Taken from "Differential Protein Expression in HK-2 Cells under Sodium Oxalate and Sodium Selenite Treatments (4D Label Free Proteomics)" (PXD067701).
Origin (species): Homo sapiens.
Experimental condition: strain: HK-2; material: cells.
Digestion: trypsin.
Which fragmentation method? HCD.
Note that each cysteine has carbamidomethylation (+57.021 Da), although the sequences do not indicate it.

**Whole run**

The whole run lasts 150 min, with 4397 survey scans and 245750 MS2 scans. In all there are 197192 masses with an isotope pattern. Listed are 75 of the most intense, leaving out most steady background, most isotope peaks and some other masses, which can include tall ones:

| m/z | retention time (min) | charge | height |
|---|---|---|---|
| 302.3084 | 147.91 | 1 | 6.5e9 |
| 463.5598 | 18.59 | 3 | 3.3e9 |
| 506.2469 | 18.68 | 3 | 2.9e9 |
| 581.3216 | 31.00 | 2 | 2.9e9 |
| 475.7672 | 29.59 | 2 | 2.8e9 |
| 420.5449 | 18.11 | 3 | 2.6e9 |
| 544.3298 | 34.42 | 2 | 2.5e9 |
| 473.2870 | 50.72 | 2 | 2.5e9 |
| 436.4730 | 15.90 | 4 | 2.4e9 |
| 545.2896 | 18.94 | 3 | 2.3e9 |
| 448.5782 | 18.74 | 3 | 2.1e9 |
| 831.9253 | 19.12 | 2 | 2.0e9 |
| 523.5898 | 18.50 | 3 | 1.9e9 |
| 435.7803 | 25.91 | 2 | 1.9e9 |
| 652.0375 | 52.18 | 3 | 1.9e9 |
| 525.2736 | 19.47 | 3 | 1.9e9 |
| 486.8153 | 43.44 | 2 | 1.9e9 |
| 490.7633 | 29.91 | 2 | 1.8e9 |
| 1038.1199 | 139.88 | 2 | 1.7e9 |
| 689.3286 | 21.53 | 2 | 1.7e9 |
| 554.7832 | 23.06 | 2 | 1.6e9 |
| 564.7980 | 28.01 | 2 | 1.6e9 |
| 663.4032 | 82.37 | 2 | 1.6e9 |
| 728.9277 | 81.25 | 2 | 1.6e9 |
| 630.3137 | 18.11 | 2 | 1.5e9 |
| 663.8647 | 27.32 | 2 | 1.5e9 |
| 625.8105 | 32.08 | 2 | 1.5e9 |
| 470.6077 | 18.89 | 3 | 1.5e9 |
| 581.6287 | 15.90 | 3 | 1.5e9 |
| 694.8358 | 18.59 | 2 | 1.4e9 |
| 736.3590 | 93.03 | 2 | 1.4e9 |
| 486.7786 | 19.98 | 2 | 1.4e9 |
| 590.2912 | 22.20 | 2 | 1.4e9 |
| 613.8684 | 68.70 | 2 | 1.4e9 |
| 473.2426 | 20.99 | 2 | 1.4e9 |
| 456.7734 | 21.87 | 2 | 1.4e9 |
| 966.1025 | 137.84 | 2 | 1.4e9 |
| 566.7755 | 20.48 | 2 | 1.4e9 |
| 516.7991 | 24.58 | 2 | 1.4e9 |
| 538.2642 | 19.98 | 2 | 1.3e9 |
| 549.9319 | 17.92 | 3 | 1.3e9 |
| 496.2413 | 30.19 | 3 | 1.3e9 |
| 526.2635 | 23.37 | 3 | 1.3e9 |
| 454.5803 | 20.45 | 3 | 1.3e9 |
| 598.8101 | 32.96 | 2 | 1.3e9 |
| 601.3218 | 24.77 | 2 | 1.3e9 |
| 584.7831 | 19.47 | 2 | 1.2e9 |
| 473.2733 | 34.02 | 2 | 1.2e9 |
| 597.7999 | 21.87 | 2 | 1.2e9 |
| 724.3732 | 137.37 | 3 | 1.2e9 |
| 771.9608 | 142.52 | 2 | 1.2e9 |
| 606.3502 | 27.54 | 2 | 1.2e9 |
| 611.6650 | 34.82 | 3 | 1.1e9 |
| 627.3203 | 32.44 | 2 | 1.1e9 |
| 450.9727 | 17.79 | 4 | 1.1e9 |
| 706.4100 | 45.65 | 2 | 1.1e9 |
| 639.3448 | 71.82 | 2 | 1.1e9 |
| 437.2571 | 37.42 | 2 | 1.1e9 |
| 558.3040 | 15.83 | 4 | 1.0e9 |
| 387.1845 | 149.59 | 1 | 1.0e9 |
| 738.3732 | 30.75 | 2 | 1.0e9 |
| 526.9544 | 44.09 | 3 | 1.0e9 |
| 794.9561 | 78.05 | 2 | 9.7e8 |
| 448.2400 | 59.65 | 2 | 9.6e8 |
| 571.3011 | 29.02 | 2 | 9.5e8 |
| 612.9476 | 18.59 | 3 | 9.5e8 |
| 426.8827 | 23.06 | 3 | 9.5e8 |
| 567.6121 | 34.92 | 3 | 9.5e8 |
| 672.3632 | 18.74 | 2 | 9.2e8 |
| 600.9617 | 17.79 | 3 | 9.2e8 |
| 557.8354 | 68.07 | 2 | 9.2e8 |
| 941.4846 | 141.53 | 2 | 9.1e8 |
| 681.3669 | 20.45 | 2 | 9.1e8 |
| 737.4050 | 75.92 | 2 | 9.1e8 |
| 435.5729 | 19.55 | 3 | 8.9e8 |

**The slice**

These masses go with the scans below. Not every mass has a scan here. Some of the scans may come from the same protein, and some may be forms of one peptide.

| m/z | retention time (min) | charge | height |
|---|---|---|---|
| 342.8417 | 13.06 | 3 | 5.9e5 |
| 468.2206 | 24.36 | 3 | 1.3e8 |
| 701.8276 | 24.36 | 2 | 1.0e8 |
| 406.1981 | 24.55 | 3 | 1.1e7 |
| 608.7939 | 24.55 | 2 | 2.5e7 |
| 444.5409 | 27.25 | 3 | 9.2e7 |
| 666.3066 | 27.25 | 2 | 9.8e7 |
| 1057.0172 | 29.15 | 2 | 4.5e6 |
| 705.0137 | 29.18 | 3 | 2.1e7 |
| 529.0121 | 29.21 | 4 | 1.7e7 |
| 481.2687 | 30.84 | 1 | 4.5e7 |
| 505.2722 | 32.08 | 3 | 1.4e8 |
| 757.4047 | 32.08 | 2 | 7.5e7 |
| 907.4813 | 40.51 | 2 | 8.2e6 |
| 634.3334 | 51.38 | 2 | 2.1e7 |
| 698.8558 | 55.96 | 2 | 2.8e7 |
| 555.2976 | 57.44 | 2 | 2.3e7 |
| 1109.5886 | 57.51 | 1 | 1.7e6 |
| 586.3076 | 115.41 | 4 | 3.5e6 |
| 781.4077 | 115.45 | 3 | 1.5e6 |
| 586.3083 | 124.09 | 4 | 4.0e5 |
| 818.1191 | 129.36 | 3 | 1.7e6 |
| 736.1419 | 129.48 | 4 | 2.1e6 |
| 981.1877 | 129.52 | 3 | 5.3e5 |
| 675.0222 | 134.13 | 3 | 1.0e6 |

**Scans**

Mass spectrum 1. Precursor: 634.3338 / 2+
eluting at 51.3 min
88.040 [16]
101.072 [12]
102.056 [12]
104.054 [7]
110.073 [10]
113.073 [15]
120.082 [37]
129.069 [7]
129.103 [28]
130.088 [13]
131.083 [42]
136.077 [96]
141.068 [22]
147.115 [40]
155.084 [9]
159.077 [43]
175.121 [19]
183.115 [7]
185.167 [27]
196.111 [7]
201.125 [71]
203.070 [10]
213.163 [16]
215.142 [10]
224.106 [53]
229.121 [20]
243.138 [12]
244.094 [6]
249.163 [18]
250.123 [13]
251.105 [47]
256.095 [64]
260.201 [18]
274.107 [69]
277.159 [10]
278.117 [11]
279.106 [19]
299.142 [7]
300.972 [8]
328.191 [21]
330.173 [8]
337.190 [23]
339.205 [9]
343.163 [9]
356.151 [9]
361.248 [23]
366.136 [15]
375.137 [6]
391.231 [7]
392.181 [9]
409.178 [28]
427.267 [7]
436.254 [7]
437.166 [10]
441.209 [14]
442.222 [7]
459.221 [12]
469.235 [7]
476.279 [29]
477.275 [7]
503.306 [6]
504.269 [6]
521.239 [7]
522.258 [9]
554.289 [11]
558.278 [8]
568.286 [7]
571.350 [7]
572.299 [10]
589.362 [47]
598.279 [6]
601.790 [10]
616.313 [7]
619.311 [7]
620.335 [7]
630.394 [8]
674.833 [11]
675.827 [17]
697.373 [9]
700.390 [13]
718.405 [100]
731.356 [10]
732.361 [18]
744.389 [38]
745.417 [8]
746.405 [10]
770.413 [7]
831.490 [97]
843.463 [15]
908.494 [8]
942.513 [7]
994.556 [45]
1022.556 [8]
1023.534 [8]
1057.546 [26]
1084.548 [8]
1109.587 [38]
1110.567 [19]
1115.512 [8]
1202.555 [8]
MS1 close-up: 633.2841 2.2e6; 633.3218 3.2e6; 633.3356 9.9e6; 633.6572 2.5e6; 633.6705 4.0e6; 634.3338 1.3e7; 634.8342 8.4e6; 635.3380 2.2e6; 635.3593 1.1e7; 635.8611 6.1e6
Plausible peptides: {"ASDYLELDTIK": "confident, 99%"}
What each peak is:
88.040,immonium D
102.056,immonium E
129.103,y1-H2O
130.088,y1-NH3
131.083,a2
136.077,immonium Y
141.068,b2-H2O
147.115,y1
159.077,b2
201.125,int LD-CO
203.070,int SD
215.142,int TI
229.121,int LD
243.138,int LE
249.163,int YL-CO
256.095,b3-H2O
260.201,y2
274.107,b3
277.159,int YL
361.248,y3
366.136,int SDY
409.178,a4
437.166,b4
476.279,y4
571.350,y5-H2O
589.362,y5
700.390,y6-H2O
718.405,y6
831.490,y7
994.556,y8
1109.587,y9

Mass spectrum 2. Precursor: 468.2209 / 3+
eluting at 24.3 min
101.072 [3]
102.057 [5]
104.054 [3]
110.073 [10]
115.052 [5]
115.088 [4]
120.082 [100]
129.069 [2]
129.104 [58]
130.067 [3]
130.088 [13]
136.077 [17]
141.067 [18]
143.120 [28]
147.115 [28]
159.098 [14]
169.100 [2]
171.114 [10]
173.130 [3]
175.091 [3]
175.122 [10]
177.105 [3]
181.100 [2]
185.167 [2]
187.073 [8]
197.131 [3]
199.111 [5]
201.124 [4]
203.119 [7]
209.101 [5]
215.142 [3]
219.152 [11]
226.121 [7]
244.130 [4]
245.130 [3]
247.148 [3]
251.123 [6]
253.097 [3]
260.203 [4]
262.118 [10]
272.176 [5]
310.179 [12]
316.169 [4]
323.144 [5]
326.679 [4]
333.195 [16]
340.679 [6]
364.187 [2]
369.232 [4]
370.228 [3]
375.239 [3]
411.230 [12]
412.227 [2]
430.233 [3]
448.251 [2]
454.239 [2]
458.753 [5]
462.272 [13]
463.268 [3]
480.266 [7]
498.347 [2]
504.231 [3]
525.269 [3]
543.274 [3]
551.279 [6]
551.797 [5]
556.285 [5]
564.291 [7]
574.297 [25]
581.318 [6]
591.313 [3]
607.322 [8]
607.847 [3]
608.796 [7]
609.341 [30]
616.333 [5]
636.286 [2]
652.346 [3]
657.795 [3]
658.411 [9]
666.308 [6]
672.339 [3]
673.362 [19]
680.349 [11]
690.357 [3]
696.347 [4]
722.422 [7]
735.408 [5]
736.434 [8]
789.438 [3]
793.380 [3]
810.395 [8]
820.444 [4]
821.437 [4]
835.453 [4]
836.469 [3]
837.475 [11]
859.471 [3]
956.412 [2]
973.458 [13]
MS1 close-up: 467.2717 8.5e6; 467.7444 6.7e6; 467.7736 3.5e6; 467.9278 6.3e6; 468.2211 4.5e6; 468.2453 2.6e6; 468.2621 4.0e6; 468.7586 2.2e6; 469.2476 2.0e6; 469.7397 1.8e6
Plausible peptides: {"ADDKYNDTFWK": "confident, 99%"}
What each peak is:
120.082,immonium F
129.104,y1-H2O
130.088,y1-NH3
136.077,immonium Y
147.115,y1
187.073,b2
316.169,y2-NH3
333.195,y2
480.266,y3
551.279,y8^2+
564.291,y4-NH3
581.318,y4
608.796,y9^2+
657.795,y10-NH3^2+
666.308,y10^2+
696.347,y5
810.395,y6
956.412,y7-NH3
973.458,y7

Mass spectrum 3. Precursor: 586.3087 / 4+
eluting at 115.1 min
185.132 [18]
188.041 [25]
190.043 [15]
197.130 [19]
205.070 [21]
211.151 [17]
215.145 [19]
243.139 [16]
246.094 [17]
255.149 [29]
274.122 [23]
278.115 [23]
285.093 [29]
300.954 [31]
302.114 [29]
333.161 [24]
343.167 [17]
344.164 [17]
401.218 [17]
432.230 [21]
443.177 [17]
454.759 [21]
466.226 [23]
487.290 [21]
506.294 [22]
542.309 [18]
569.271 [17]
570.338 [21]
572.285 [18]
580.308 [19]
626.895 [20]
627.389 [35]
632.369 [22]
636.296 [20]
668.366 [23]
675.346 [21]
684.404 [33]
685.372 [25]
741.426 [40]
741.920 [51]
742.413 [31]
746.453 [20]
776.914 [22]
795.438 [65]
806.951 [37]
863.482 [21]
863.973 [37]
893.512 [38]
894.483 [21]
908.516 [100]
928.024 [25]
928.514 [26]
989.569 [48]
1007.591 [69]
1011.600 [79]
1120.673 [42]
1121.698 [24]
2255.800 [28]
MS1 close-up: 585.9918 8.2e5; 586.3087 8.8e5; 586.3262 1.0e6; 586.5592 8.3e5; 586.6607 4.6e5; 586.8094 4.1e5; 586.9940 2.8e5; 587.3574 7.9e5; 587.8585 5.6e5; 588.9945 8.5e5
Plausible peptides: {"WDWELMNDIKPIWQRPSK": "confident, 99%"}
What each peak is:
274.122,a2
302.114,b2
401.218,y6^2+
487.290,y4
506.294,y8^2+
570.338,y9^2+
626.895,y10^2+
684.404,y11^2+
741.426,y12^2+
806.951,y13^2+
863.482,y14^2+

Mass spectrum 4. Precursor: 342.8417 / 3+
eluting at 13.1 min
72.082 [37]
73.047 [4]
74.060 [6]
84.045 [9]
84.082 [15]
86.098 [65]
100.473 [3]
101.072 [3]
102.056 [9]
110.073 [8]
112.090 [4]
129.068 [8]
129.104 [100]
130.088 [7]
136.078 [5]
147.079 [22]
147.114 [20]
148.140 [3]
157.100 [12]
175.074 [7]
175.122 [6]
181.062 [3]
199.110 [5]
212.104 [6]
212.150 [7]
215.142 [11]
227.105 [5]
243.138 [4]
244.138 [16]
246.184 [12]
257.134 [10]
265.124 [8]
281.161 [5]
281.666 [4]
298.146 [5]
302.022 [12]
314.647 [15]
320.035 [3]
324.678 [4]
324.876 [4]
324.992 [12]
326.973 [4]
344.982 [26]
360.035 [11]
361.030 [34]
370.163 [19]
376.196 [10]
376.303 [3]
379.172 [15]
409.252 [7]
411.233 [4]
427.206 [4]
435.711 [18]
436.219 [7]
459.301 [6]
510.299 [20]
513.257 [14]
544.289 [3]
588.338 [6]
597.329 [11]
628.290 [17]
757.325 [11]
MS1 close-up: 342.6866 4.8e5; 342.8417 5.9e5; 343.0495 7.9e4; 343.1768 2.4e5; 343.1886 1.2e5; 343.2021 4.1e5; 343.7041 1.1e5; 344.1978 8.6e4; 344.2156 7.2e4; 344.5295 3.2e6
Plausible peptides: {"GVIEDHSNR": "confident, 99%"}
What each peak is:
72.082,immonium V
84.045,immonium E-H2O
86.098,immonium L/I
102.056,immonium E
110.073,immonium H
112.090,immonium R-NH3
129.104,a2
157.100,b2
175.122,y1
215.142,int IE-CO
243.138,int IE
257.134,y4^2+
314.647,y5^2+
370.163,y6-H2O^2+
376.196,y3
379.172,y6^2+
427.206,y7-NH3^2+
435.711,y7^2+
513.257,y4
628.290,y5
757.325,y6

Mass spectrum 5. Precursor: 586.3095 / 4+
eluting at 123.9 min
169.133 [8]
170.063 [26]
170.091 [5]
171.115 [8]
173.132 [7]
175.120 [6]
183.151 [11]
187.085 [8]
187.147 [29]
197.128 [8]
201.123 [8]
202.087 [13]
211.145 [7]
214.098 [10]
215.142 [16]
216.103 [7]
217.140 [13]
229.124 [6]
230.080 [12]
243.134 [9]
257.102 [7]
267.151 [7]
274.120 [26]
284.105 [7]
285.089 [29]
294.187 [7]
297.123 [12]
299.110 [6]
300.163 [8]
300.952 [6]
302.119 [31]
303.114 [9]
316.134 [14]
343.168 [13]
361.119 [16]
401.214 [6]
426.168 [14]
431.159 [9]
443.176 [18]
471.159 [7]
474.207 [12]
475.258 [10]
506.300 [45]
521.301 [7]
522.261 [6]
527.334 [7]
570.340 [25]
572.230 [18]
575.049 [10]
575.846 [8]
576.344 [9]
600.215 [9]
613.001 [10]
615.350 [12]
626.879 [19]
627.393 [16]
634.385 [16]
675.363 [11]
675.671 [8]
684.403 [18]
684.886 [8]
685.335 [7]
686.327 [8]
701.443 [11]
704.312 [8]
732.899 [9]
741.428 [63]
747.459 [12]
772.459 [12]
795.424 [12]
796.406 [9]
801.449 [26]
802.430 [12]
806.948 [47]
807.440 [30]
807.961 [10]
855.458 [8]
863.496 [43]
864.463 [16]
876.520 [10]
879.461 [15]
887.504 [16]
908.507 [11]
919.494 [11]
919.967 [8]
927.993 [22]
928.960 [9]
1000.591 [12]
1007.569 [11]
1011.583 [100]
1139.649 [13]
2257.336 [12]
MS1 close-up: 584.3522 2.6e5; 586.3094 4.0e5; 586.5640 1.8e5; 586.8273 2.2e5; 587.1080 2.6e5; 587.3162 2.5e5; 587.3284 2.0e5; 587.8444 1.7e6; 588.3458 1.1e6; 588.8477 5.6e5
Same precursor as scan 3, but 9 min later. Recurring here: scan 3's b2, y6^2+, y8^2+, y9^2+, y11^2+, y12^2+, y13^2+ and y14^2+.
Plausible peptides: {"WDWELMNDIKPIWQRPSK": "confident, 99%"}
What each peak is:
274.120,a2
284.105,b2-H2O
302.119,b2
361.119,int MND
401.214,y6^2+
431.159,int DWE
474.207,int LMND
506.300,y8^2+
570.340,y9^2+
615.350,y5
626.879,y10^2+
684.403,y11^2+
732.899,y12-NH3^2+
741.428,y12^2+
801.449,y6
806.948,y13^2+
863.496,y14^2+
919.494,y15-NH3^2+
927.993,y15^2+
1011.583,y8
1139.649,y9

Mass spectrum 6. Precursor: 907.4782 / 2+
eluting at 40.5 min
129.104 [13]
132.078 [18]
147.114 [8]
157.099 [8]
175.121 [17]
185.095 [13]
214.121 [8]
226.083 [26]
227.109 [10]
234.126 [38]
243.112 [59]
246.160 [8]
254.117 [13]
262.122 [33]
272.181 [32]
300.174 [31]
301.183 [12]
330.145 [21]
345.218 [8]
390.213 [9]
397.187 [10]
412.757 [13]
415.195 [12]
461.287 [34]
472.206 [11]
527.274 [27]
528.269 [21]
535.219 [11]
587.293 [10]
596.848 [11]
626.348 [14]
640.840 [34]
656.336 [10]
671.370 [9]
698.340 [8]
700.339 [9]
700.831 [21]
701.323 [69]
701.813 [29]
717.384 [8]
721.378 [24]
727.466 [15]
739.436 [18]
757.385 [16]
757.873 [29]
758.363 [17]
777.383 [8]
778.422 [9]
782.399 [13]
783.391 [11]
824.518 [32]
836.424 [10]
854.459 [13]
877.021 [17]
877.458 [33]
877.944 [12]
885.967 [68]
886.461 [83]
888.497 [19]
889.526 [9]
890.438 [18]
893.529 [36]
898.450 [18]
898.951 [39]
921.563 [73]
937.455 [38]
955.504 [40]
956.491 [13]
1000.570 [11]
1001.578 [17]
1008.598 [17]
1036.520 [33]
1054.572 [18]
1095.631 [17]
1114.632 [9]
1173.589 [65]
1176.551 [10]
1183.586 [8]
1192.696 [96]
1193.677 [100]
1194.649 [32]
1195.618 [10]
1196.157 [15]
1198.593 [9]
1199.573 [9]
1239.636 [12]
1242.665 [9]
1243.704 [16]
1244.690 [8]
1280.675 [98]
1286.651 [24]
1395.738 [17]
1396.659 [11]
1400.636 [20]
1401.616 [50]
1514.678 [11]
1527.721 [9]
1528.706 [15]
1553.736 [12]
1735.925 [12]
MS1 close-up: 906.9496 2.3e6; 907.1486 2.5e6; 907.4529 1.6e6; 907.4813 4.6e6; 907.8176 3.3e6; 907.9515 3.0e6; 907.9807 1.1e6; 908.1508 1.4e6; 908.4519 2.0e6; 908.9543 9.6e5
Plausible peptides: {"EK[Carbamyl]NLLHVTDTGVGMTR": "tentative, 40%"}
What each peak is:
175.121,y1
397.187,b3-H2O
415.195,b3
528.269,b4
587.293,y11^2+
721.378,y7
757.385,y14^2+
778.422,b6
898.450,prec-H2O^2+
898.951,prec-NH3^2+
937.455,y9
1036.520,y10
1173.589,y11
1286.651,y12

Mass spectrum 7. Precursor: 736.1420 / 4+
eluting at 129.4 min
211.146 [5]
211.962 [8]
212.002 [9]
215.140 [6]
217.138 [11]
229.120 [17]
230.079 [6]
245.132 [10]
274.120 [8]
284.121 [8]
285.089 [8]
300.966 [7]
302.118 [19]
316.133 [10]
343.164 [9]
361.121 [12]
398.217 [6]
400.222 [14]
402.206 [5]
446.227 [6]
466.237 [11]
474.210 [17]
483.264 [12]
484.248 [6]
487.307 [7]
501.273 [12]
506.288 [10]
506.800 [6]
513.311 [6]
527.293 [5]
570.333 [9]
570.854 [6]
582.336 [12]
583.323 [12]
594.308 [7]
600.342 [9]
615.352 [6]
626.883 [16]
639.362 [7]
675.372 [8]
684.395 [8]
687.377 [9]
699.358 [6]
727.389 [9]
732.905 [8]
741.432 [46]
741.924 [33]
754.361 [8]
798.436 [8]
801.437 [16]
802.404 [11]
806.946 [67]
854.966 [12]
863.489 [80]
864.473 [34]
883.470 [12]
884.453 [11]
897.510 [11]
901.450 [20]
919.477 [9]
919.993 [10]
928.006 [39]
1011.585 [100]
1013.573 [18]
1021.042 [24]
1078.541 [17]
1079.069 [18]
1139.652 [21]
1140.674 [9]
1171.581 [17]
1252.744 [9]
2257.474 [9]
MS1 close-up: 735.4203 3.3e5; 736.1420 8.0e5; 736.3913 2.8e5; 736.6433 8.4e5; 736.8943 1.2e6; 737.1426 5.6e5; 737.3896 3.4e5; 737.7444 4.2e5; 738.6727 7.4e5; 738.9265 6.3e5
Relative to scan 5, this peptide measures about 599.33 Da heavier. Recurring here: scan 5's y9, y9^2+, y10^2+, y11^2+, y12^2+, y13^2+, y14^2+ and y15^2+. Moved by the same mass: scan 5's b2 to 901.450 (b7 here).
Plausible peptides: {"VEK[Carbamyl]TVWDWELMNDIKPIWQRPSK": "fairly confident, 85%", "[Carbamyl]-VEKTVWDWELMNDIKPIWQRPSK": "doubtful, 5%"}
Localization is not certain.
What each peak is for the leading candidate:
211.146,int PI
217.138,int LM-CO
229.120,b2
230.079,int ND
245.132,int LM
316.133,int WE
343.164,int NDI
361.121,int MND
400.222,b3
483.264,b4-H2O
484.248,b4-NH3
487.307,y4
501.273,b4
506.288,y8^2+
570.333,y9^2+
582.336,b5-H2O
583.323,b5-NH3
600.342,b5
615.352,y5
626.883,y10^2+
684.395,y11^2+
732.905,y12-NH3^2+
741.432,y12^2+
798.436,y13-NH3^2+
801.437,y6
806.946,y13^2+
854.966,y14-NH3^2+
863.489,y14^2+
897.510,y7-NH3
901.450,b7
919.477,y15-NH3^2+
928.006,y15^2+
1011.585,y8
1021.042,y16^2+
1078.541,y17^2+
1139.652,y9
1171.581,y18^2+
1252.744,y10

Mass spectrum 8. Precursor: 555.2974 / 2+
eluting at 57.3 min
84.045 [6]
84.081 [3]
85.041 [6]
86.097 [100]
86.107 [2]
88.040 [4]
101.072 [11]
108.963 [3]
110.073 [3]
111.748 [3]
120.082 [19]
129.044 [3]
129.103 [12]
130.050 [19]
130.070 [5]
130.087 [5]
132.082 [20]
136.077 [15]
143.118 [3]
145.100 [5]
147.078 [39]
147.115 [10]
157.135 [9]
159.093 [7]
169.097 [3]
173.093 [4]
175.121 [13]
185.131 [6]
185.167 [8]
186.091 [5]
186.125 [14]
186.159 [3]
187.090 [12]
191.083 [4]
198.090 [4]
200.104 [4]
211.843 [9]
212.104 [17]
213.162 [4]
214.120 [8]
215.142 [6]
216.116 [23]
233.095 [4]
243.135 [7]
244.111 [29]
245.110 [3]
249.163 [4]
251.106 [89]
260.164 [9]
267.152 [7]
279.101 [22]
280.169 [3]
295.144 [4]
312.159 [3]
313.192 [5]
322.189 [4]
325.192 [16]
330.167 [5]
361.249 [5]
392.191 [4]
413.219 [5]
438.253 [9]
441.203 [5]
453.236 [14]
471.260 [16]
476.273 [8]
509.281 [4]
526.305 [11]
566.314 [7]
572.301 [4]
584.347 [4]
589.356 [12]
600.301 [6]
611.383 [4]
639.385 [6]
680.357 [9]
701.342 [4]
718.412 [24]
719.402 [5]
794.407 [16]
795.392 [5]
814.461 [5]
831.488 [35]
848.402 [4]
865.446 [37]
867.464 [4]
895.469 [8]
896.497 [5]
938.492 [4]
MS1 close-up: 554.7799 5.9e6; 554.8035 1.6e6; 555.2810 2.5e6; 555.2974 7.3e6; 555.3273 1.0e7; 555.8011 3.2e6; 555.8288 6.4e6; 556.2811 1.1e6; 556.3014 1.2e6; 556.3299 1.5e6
Compared with scan 1, the neutral mass is about 158.07 Da lighter. Recurring here: scan 1's y1, y3, y4, y5, y6 and y7. Shifted by that mass: scan 1's b4 to 279.101 (b2 here).
Plausible peptides: {"DYLELDTIK": "confident, 99%"}
What each peak is:
84.045,immonium E-H2O
84.081,immonium K-NH3
86.097,immonium L/I
88.040,a1
129.103,y1-H2O
130.087,y1-NH3
136.077,immonium Y
147.115,y1
251.106,a2
279.101,b2
361.249,y3
392.191,b3
476.273,y4
589.356,y5
718.412,y6
814.461,y7-NH3
831.488,y7

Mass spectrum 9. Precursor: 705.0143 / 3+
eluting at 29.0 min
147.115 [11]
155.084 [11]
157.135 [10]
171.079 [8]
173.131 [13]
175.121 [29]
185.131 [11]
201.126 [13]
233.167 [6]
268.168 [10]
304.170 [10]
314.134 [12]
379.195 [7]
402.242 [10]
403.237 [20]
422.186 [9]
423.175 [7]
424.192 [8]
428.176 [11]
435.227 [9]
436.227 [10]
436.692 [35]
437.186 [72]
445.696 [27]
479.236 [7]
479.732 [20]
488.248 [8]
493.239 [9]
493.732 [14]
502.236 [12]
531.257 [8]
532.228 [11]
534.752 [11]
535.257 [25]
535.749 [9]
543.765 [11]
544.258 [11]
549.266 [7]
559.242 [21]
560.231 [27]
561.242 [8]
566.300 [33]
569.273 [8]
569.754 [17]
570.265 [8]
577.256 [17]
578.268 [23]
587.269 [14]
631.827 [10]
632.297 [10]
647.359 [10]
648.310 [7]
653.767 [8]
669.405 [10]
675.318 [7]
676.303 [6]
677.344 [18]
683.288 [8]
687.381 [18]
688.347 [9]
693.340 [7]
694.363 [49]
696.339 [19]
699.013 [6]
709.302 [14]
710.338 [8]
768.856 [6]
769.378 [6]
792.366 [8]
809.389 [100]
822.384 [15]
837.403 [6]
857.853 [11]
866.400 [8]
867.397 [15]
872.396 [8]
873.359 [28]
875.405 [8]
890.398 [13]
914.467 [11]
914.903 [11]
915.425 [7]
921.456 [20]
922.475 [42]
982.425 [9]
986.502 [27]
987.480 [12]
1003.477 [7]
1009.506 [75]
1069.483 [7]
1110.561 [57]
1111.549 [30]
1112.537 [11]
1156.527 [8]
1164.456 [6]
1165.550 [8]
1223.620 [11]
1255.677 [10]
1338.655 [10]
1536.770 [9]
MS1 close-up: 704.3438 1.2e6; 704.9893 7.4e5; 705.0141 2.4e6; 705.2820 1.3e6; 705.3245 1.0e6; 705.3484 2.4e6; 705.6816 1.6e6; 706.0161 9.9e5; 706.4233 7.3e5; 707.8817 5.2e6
Plausible peptides: {"QSSHHPTDITSLDQYVER": "confident, 99%"}
What each peak is:
173.131,int SL-CO
175.121,y1
201.126,int SL
304.170,y2
403.237,y3
422.186,b4-H2O
423.175,b4-NH3
436.692,b8-H2O^2+
437.186,b8-NH3^2+
445.696,b8^2+
493.239,b9-H2O^2+
493.732,b9-NH3^2+
502.236,b9^2+
543.765,b10-H2O^2+
544.258,b10-NH3^2+
549.266,y4-NH3
559.242,b5-H2O
560.231,b5-NH3
566.300,y4
577.256,b5
587.269,b11-H2O^2+
677.344,y5-NH3
694.363,y5
699.013,prec-H2O^3+
710.338,b13^2+
792.366,y6-NH3
809.389,y6
873.359,b8-NH3
890.398,b8
922.475,y7
1003.477,b9
1009.506,y8
1110.561,y9
1338.655,y11
1536.770,y13

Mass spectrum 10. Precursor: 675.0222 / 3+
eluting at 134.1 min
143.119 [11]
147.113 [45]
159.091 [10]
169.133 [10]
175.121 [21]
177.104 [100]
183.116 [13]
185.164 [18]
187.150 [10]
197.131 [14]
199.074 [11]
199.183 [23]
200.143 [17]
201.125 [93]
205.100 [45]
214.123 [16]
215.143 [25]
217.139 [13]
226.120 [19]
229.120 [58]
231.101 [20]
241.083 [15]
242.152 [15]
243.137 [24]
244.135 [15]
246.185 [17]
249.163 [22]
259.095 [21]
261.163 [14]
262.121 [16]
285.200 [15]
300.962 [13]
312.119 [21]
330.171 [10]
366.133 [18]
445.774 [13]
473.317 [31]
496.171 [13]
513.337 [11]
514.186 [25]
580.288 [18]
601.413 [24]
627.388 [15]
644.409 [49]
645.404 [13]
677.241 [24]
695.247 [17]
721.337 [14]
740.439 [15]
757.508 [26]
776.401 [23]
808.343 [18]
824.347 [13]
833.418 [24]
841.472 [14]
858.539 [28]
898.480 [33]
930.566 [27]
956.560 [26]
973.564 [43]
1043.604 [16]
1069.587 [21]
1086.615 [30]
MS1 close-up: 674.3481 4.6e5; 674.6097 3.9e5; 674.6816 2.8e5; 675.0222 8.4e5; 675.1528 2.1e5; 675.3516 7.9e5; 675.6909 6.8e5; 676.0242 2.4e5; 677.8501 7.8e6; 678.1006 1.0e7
Plausible peptides: {"EEASDYLELDTIK[Carbamyl]NLVK": "fairly confident, 90%"}
What each peak is:
147.113,y1
231.101,a2
241.083,b2-H2O
246.185,y2
259.095,b2
312.119,b3-H2O
366.133,int SDY
473.317,y4
514.186,b5-H2O
627.388,y5-NH3
644.409,y5
677.241,b6-H2O
695.247,b6
757.508,y6
808.343,b7
858.539,y7
956.560,y8-NH3
973.564,y8

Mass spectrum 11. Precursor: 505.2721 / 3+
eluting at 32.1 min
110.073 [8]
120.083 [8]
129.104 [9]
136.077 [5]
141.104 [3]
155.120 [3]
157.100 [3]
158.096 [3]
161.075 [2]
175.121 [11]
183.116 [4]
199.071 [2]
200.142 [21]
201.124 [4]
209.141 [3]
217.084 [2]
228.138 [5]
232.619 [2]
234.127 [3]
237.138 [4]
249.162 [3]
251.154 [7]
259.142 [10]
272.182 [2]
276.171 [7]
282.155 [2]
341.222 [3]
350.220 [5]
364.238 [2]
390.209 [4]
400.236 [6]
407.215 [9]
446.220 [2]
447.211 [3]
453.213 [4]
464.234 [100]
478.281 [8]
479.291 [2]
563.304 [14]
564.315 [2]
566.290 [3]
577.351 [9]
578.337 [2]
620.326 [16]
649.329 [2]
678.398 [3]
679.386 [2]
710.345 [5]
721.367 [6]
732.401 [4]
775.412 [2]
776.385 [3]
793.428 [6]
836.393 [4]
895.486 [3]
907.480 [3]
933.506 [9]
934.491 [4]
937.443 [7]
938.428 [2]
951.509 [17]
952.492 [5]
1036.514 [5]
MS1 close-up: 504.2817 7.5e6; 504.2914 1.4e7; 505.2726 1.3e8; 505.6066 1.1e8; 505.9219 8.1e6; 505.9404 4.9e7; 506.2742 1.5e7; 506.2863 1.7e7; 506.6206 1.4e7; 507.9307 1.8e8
Plausible peptides: {"NLLHVTDTGVGMTR": "confident, 99%"}
What each peak is:
110.073,immonium H
129.104,int GV-CO
157.100,int GV
158.096,y1-NH3
175.121,y1
183.116,int VT-H2O
199.071,int TD-H2O
200.142,a2
201.124,int VT
209.141,int HV-CO
217.084,int TD
228.138,b2
232.619,y4^2+
237.138,int HV
251.154,int LH
259.142,y2-NH3
276.171,y2
282.155,y5^2+
341.222,b3
350.220,int LHV
364.238,int LLH
407.215,y3
446.220,y4-H2O
447.211,y4-NH3
453.213,int HVTD
464.234,y4
478.281,b4
563.304,y5
577.351,b5
620.326,y6
678.398,b6
721.367,y7
775.412,b7-H2O
776.385,b7-NH3
793.428,b7
836.393,y8
933.506,b9-H2O
937.443,y9
951.509,b9
1036.514,y10

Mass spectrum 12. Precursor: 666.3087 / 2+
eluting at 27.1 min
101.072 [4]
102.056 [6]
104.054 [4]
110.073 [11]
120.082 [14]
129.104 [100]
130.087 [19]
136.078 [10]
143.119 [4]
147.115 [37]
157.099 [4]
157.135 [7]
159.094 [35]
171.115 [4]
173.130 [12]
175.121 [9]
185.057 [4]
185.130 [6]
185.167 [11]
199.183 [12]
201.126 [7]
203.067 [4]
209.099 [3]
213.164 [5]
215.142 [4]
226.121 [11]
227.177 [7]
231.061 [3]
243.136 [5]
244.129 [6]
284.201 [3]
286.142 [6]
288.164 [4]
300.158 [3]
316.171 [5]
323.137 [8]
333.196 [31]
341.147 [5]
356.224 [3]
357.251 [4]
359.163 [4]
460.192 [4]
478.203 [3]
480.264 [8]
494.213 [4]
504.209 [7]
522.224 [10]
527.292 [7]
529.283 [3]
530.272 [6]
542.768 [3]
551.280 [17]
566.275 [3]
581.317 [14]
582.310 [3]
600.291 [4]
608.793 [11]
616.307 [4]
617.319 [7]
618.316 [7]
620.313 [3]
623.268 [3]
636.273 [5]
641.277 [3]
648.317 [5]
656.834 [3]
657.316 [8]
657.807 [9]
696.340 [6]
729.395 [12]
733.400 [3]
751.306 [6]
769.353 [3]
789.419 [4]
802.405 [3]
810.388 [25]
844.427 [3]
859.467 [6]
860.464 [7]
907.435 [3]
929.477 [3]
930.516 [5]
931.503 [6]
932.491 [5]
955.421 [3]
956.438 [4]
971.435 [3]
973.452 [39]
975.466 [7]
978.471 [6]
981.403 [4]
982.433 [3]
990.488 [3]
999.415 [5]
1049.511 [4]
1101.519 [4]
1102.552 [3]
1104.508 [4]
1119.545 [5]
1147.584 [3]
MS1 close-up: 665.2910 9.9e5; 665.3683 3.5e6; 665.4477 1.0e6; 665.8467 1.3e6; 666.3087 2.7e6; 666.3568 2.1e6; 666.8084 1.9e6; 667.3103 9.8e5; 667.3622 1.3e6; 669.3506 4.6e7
Against scan 2, the neutral mass is about 71.04 Da lighter. The peaks in common include scan 2's y2, y3, y4, y5, y6, y7, y8^2+ and y9^2+.
Plausible peptides: {"DDKYNDTFWK": "confident, 99%"}
What each peak is:
120.082,immonium F
129.104,y1-H2O
130.087,y1-NH3
136.078,immonium Y
147.115,y1
159.094,immonium W
203.067,a2
231.061,b2
316.171,y2-NH3
333.196,y2
341.147,b3-H2O
359.163,b3
480.264,y3
504.209,b4-H2O
522.224,b4
542.768,y8-NH3^2+
551.280,y8^2+
581.317,y4
608.793,y9^2+
636.273,b5
696.340,y5
751.306,b6
810.388,y6
955.421,y7-H2O
956.438,y7-NH3
973.452,y7
981.403,b8-H2O
999.415,b8

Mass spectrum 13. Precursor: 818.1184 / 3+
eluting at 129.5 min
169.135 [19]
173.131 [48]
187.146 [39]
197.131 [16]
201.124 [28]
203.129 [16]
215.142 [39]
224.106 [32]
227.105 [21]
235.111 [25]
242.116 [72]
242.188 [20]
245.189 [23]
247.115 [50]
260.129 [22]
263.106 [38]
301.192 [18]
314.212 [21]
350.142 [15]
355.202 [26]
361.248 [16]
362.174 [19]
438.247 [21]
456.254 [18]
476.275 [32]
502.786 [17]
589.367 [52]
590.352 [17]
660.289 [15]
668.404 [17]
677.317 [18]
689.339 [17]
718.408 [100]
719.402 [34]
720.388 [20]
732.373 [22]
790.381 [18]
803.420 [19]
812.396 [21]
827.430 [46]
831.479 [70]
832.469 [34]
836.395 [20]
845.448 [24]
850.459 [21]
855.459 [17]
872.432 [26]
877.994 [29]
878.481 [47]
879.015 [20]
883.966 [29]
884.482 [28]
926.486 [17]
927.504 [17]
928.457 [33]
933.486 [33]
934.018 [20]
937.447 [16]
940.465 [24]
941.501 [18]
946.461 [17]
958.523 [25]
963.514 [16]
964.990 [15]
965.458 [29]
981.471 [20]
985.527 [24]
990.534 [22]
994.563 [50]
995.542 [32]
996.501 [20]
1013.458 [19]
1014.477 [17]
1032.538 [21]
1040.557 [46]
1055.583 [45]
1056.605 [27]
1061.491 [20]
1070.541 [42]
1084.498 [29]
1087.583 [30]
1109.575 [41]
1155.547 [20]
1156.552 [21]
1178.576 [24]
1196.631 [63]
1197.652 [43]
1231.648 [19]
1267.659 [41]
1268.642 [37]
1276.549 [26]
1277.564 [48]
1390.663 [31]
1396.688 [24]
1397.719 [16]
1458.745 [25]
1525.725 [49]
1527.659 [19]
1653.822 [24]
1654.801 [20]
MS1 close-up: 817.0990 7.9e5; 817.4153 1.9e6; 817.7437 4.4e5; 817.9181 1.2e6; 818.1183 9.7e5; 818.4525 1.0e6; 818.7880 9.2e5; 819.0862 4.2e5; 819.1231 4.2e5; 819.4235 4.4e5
Compared with scan 1, this peptide measures about 1184.68 Da heavier. The peaks in common include that scan's y3, y4, y6, y7, y8 and y9.
Plausible peptides: {"GTTITLVLKEEASDYLELDTIK": "confident, 99%"}
What each peak is:
242.116,b3-H2O
242.188,y2-H2O
355.202,b4-H2O
361.248,y3
456.254,b5-H2O
476.275,y4
668.404,b7-H2O
718.408,y6
827.430,y14^2+
831.479,y7
883.966,y15^2+
933.486,y16^2+
994.563,y8
1040.557,y18^2+
1109.575,y9
1178.576,y10-H2O
1267.659,y11
1396.688,y12
1458.745,b14
1525.725,y13
1653.822,y14

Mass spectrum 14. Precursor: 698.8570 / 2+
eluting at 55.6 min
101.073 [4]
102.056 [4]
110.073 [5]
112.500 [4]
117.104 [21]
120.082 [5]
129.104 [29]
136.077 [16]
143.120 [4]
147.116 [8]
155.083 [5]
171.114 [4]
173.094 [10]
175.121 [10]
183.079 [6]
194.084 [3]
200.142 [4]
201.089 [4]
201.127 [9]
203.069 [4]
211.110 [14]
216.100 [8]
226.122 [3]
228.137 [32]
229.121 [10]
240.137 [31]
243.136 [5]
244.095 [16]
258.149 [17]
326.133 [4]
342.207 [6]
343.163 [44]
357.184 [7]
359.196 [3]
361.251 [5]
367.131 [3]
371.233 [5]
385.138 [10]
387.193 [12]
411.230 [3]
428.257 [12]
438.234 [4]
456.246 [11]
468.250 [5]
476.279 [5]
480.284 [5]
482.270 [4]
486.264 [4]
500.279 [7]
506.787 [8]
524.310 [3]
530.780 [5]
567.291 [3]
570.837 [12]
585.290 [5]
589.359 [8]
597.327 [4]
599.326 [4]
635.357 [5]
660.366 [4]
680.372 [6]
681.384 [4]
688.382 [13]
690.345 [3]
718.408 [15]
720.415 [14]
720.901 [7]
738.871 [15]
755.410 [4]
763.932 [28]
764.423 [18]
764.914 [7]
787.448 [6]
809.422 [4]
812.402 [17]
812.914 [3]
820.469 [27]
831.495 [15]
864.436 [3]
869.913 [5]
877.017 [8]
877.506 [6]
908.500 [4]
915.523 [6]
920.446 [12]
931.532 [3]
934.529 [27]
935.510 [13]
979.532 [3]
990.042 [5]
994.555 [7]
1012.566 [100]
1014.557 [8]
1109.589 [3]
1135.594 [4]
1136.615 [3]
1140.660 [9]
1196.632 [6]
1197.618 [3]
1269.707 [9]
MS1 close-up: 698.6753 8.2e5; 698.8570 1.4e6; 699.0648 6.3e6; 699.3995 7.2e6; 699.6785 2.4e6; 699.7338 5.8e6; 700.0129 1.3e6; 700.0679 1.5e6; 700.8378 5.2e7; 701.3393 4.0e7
Compared with scan 1, the neutral mass is about 129.05 Da heavier. Shared peaks include scan 1's y1, y3, y4, y5, y6, y7, y8 and y9.
Plausible peptides: {"EASDYLELDTIK": "fairly confident, 90%"}
What each peak is:
102.056,a1
129.104,y1-H2O
136.077,immonium Y
147.116,y1
173.094,a2
183.079,b2-H2O
201.089,b2
361.251,y3
385.138,b4-H2O
476.279,y4
589.359,y5
690.345,prec-NH3^2+
718.408,y6
831.495,y7
994.555,y8
1109.589,y9
1196.632,y10

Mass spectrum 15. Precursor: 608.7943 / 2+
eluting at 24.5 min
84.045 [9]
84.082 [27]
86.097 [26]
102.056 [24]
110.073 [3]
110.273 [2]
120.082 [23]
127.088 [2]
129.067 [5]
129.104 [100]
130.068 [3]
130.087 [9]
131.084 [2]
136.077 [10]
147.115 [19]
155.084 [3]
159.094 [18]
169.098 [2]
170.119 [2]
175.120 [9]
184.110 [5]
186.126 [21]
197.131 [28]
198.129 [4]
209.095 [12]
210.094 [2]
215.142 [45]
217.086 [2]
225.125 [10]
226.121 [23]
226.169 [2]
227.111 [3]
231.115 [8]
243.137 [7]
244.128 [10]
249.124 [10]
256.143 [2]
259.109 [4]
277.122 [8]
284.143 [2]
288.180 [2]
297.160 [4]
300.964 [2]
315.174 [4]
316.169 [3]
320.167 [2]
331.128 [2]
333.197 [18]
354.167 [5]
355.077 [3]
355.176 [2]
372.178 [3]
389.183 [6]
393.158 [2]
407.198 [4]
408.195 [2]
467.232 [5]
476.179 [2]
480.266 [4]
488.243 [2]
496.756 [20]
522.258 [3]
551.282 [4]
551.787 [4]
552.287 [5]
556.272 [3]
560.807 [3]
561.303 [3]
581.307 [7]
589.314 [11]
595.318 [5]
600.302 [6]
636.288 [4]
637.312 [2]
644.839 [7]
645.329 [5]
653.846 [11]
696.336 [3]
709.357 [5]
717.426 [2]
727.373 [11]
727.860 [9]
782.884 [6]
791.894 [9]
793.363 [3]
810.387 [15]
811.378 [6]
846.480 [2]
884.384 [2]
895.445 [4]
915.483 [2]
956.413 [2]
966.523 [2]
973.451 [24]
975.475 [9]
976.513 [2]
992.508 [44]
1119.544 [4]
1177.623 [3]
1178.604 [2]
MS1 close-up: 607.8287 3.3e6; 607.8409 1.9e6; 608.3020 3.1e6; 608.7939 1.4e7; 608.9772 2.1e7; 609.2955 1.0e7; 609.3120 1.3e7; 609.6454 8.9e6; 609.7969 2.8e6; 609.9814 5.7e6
Against scan 12, this peptide measures about 115.03 Da lighter. The peaks in common include that scan's y1, y2, y3, y4, y5, y6, y7 and y8^2+. Shifted by that mass: scan 12's b3 to 244.128 (b2 here), b4 to 407.198 (b3 here), b8 to 884.384 (b7 here).
Plausible peptides: {"DKYNDTFWK": "confident, 99%"}
What each peak is:
84.082,immonium K-NH3
120.082,immonium F
129.104,y1-H2O
130.087,y1-NH3
136.077,immonium Y
147.115,y1
159.094,immonium W
226.121,b2-H2O
244.128,b2
316.169,y2-NH3
331.128,int NDT
333.197,y2
389.183,b3-H2O
407.198,b3
480.266,y3
551.282,y8^2+
551.787,y8^2+ isotope
552.287,y8^2+ 2nd isotope
581.307,y4
696.336,y5
793.363,y6-NH3
810.387,y6
884.384,b7
956.413,y7-NH3
973.451,y7

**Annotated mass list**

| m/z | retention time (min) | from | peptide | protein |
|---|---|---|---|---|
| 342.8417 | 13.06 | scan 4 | GVIEDHSNR | HSP90B1 (or a close relative) |
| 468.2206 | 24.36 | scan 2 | ADDKYNDTFWK | HSP90B1 |
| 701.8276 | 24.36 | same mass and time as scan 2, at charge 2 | ADDKYNDTFWK | HSP90B1 |
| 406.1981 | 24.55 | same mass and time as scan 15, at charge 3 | DKYNDTFWK | HSP90B1 |
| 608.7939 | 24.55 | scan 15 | DKYNDTFWK | HSP90B1 |
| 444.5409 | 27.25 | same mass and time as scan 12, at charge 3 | DDKYNDTFWK | HSP90B1 |
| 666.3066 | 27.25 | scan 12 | DDKYNDTFWK | HSP90B1 |
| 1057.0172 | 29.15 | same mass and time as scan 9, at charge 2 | QSSHHPTDITSLDQYVER | HSP90B1 |
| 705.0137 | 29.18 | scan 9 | QSSHHPTDITSLDQYVER | HSP90B1 |
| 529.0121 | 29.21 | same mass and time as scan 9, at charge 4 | QSSHHPTDITSLDQYVER | HSP90B1 |
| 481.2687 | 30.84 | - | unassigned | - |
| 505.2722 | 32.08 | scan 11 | NLLHVTDTGVGMTR | HSP90B1 |
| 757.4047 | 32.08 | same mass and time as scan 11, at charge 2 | NLLHVTDTGVGMTR | HSP90B1 |
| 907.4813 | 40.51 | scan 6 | EK[Carbamyl]NLLHVTDTGVGMTR (only a guess) | HSP90B1, if the peptide is right |
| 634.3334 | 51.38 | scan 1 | ASDYLELDTIK | HSP90B1 |
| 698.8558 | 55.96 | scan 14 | EASDYLELDTIK | HSP90B1 |
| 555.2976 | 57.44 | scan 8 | DYLELDTIK | HSP90B1 |
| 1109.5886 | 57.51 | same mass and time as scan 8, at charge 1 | DYLELDTIK | HSP90B1 |
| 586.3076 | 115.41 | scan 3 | WDWELMNDIKPIWQRPSK | HSP90B1 |
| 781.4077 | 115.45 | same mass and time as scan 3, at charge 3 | WDWELMNDIKPIWQRPSK | HSP90B1 |
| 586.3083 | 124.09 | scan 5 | WDWELMNDIKPIWQRPSK | HSP90B1 |
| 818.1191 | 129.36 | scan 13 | GTTITLVLKEEASDYLELDTIK | HSP90B1 |
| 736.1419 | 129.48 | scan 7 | VEK[Carbamyl]TVWDWELMNDIKPIWQRPSK (site uncertain) | HSP90B1 |
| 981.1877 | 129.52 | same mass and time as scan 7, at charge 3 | VEK[Carbamyl]TVWDWELMNDIKPIWQRPSK (site uncertain) | HSP90B1 |
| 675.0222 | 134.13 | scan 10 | EEASDYLELDTIK[Carbamyl]NLVK | HSP90B1 |

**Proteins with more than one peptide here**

- Scans 1, 2, 3, 4, 5, 7, 8, 9, 10, 11, 12, 13, 14 and 15: 13 peptides of Endoplasmin (HSP90B1, P14625). These scans cover residues 143-156, 244-269, 326-348, 476-486, 495-503 and 513-530 of its 803 residues. 1 of the peptides could also come from a close relative. Scan 6 may belong here too.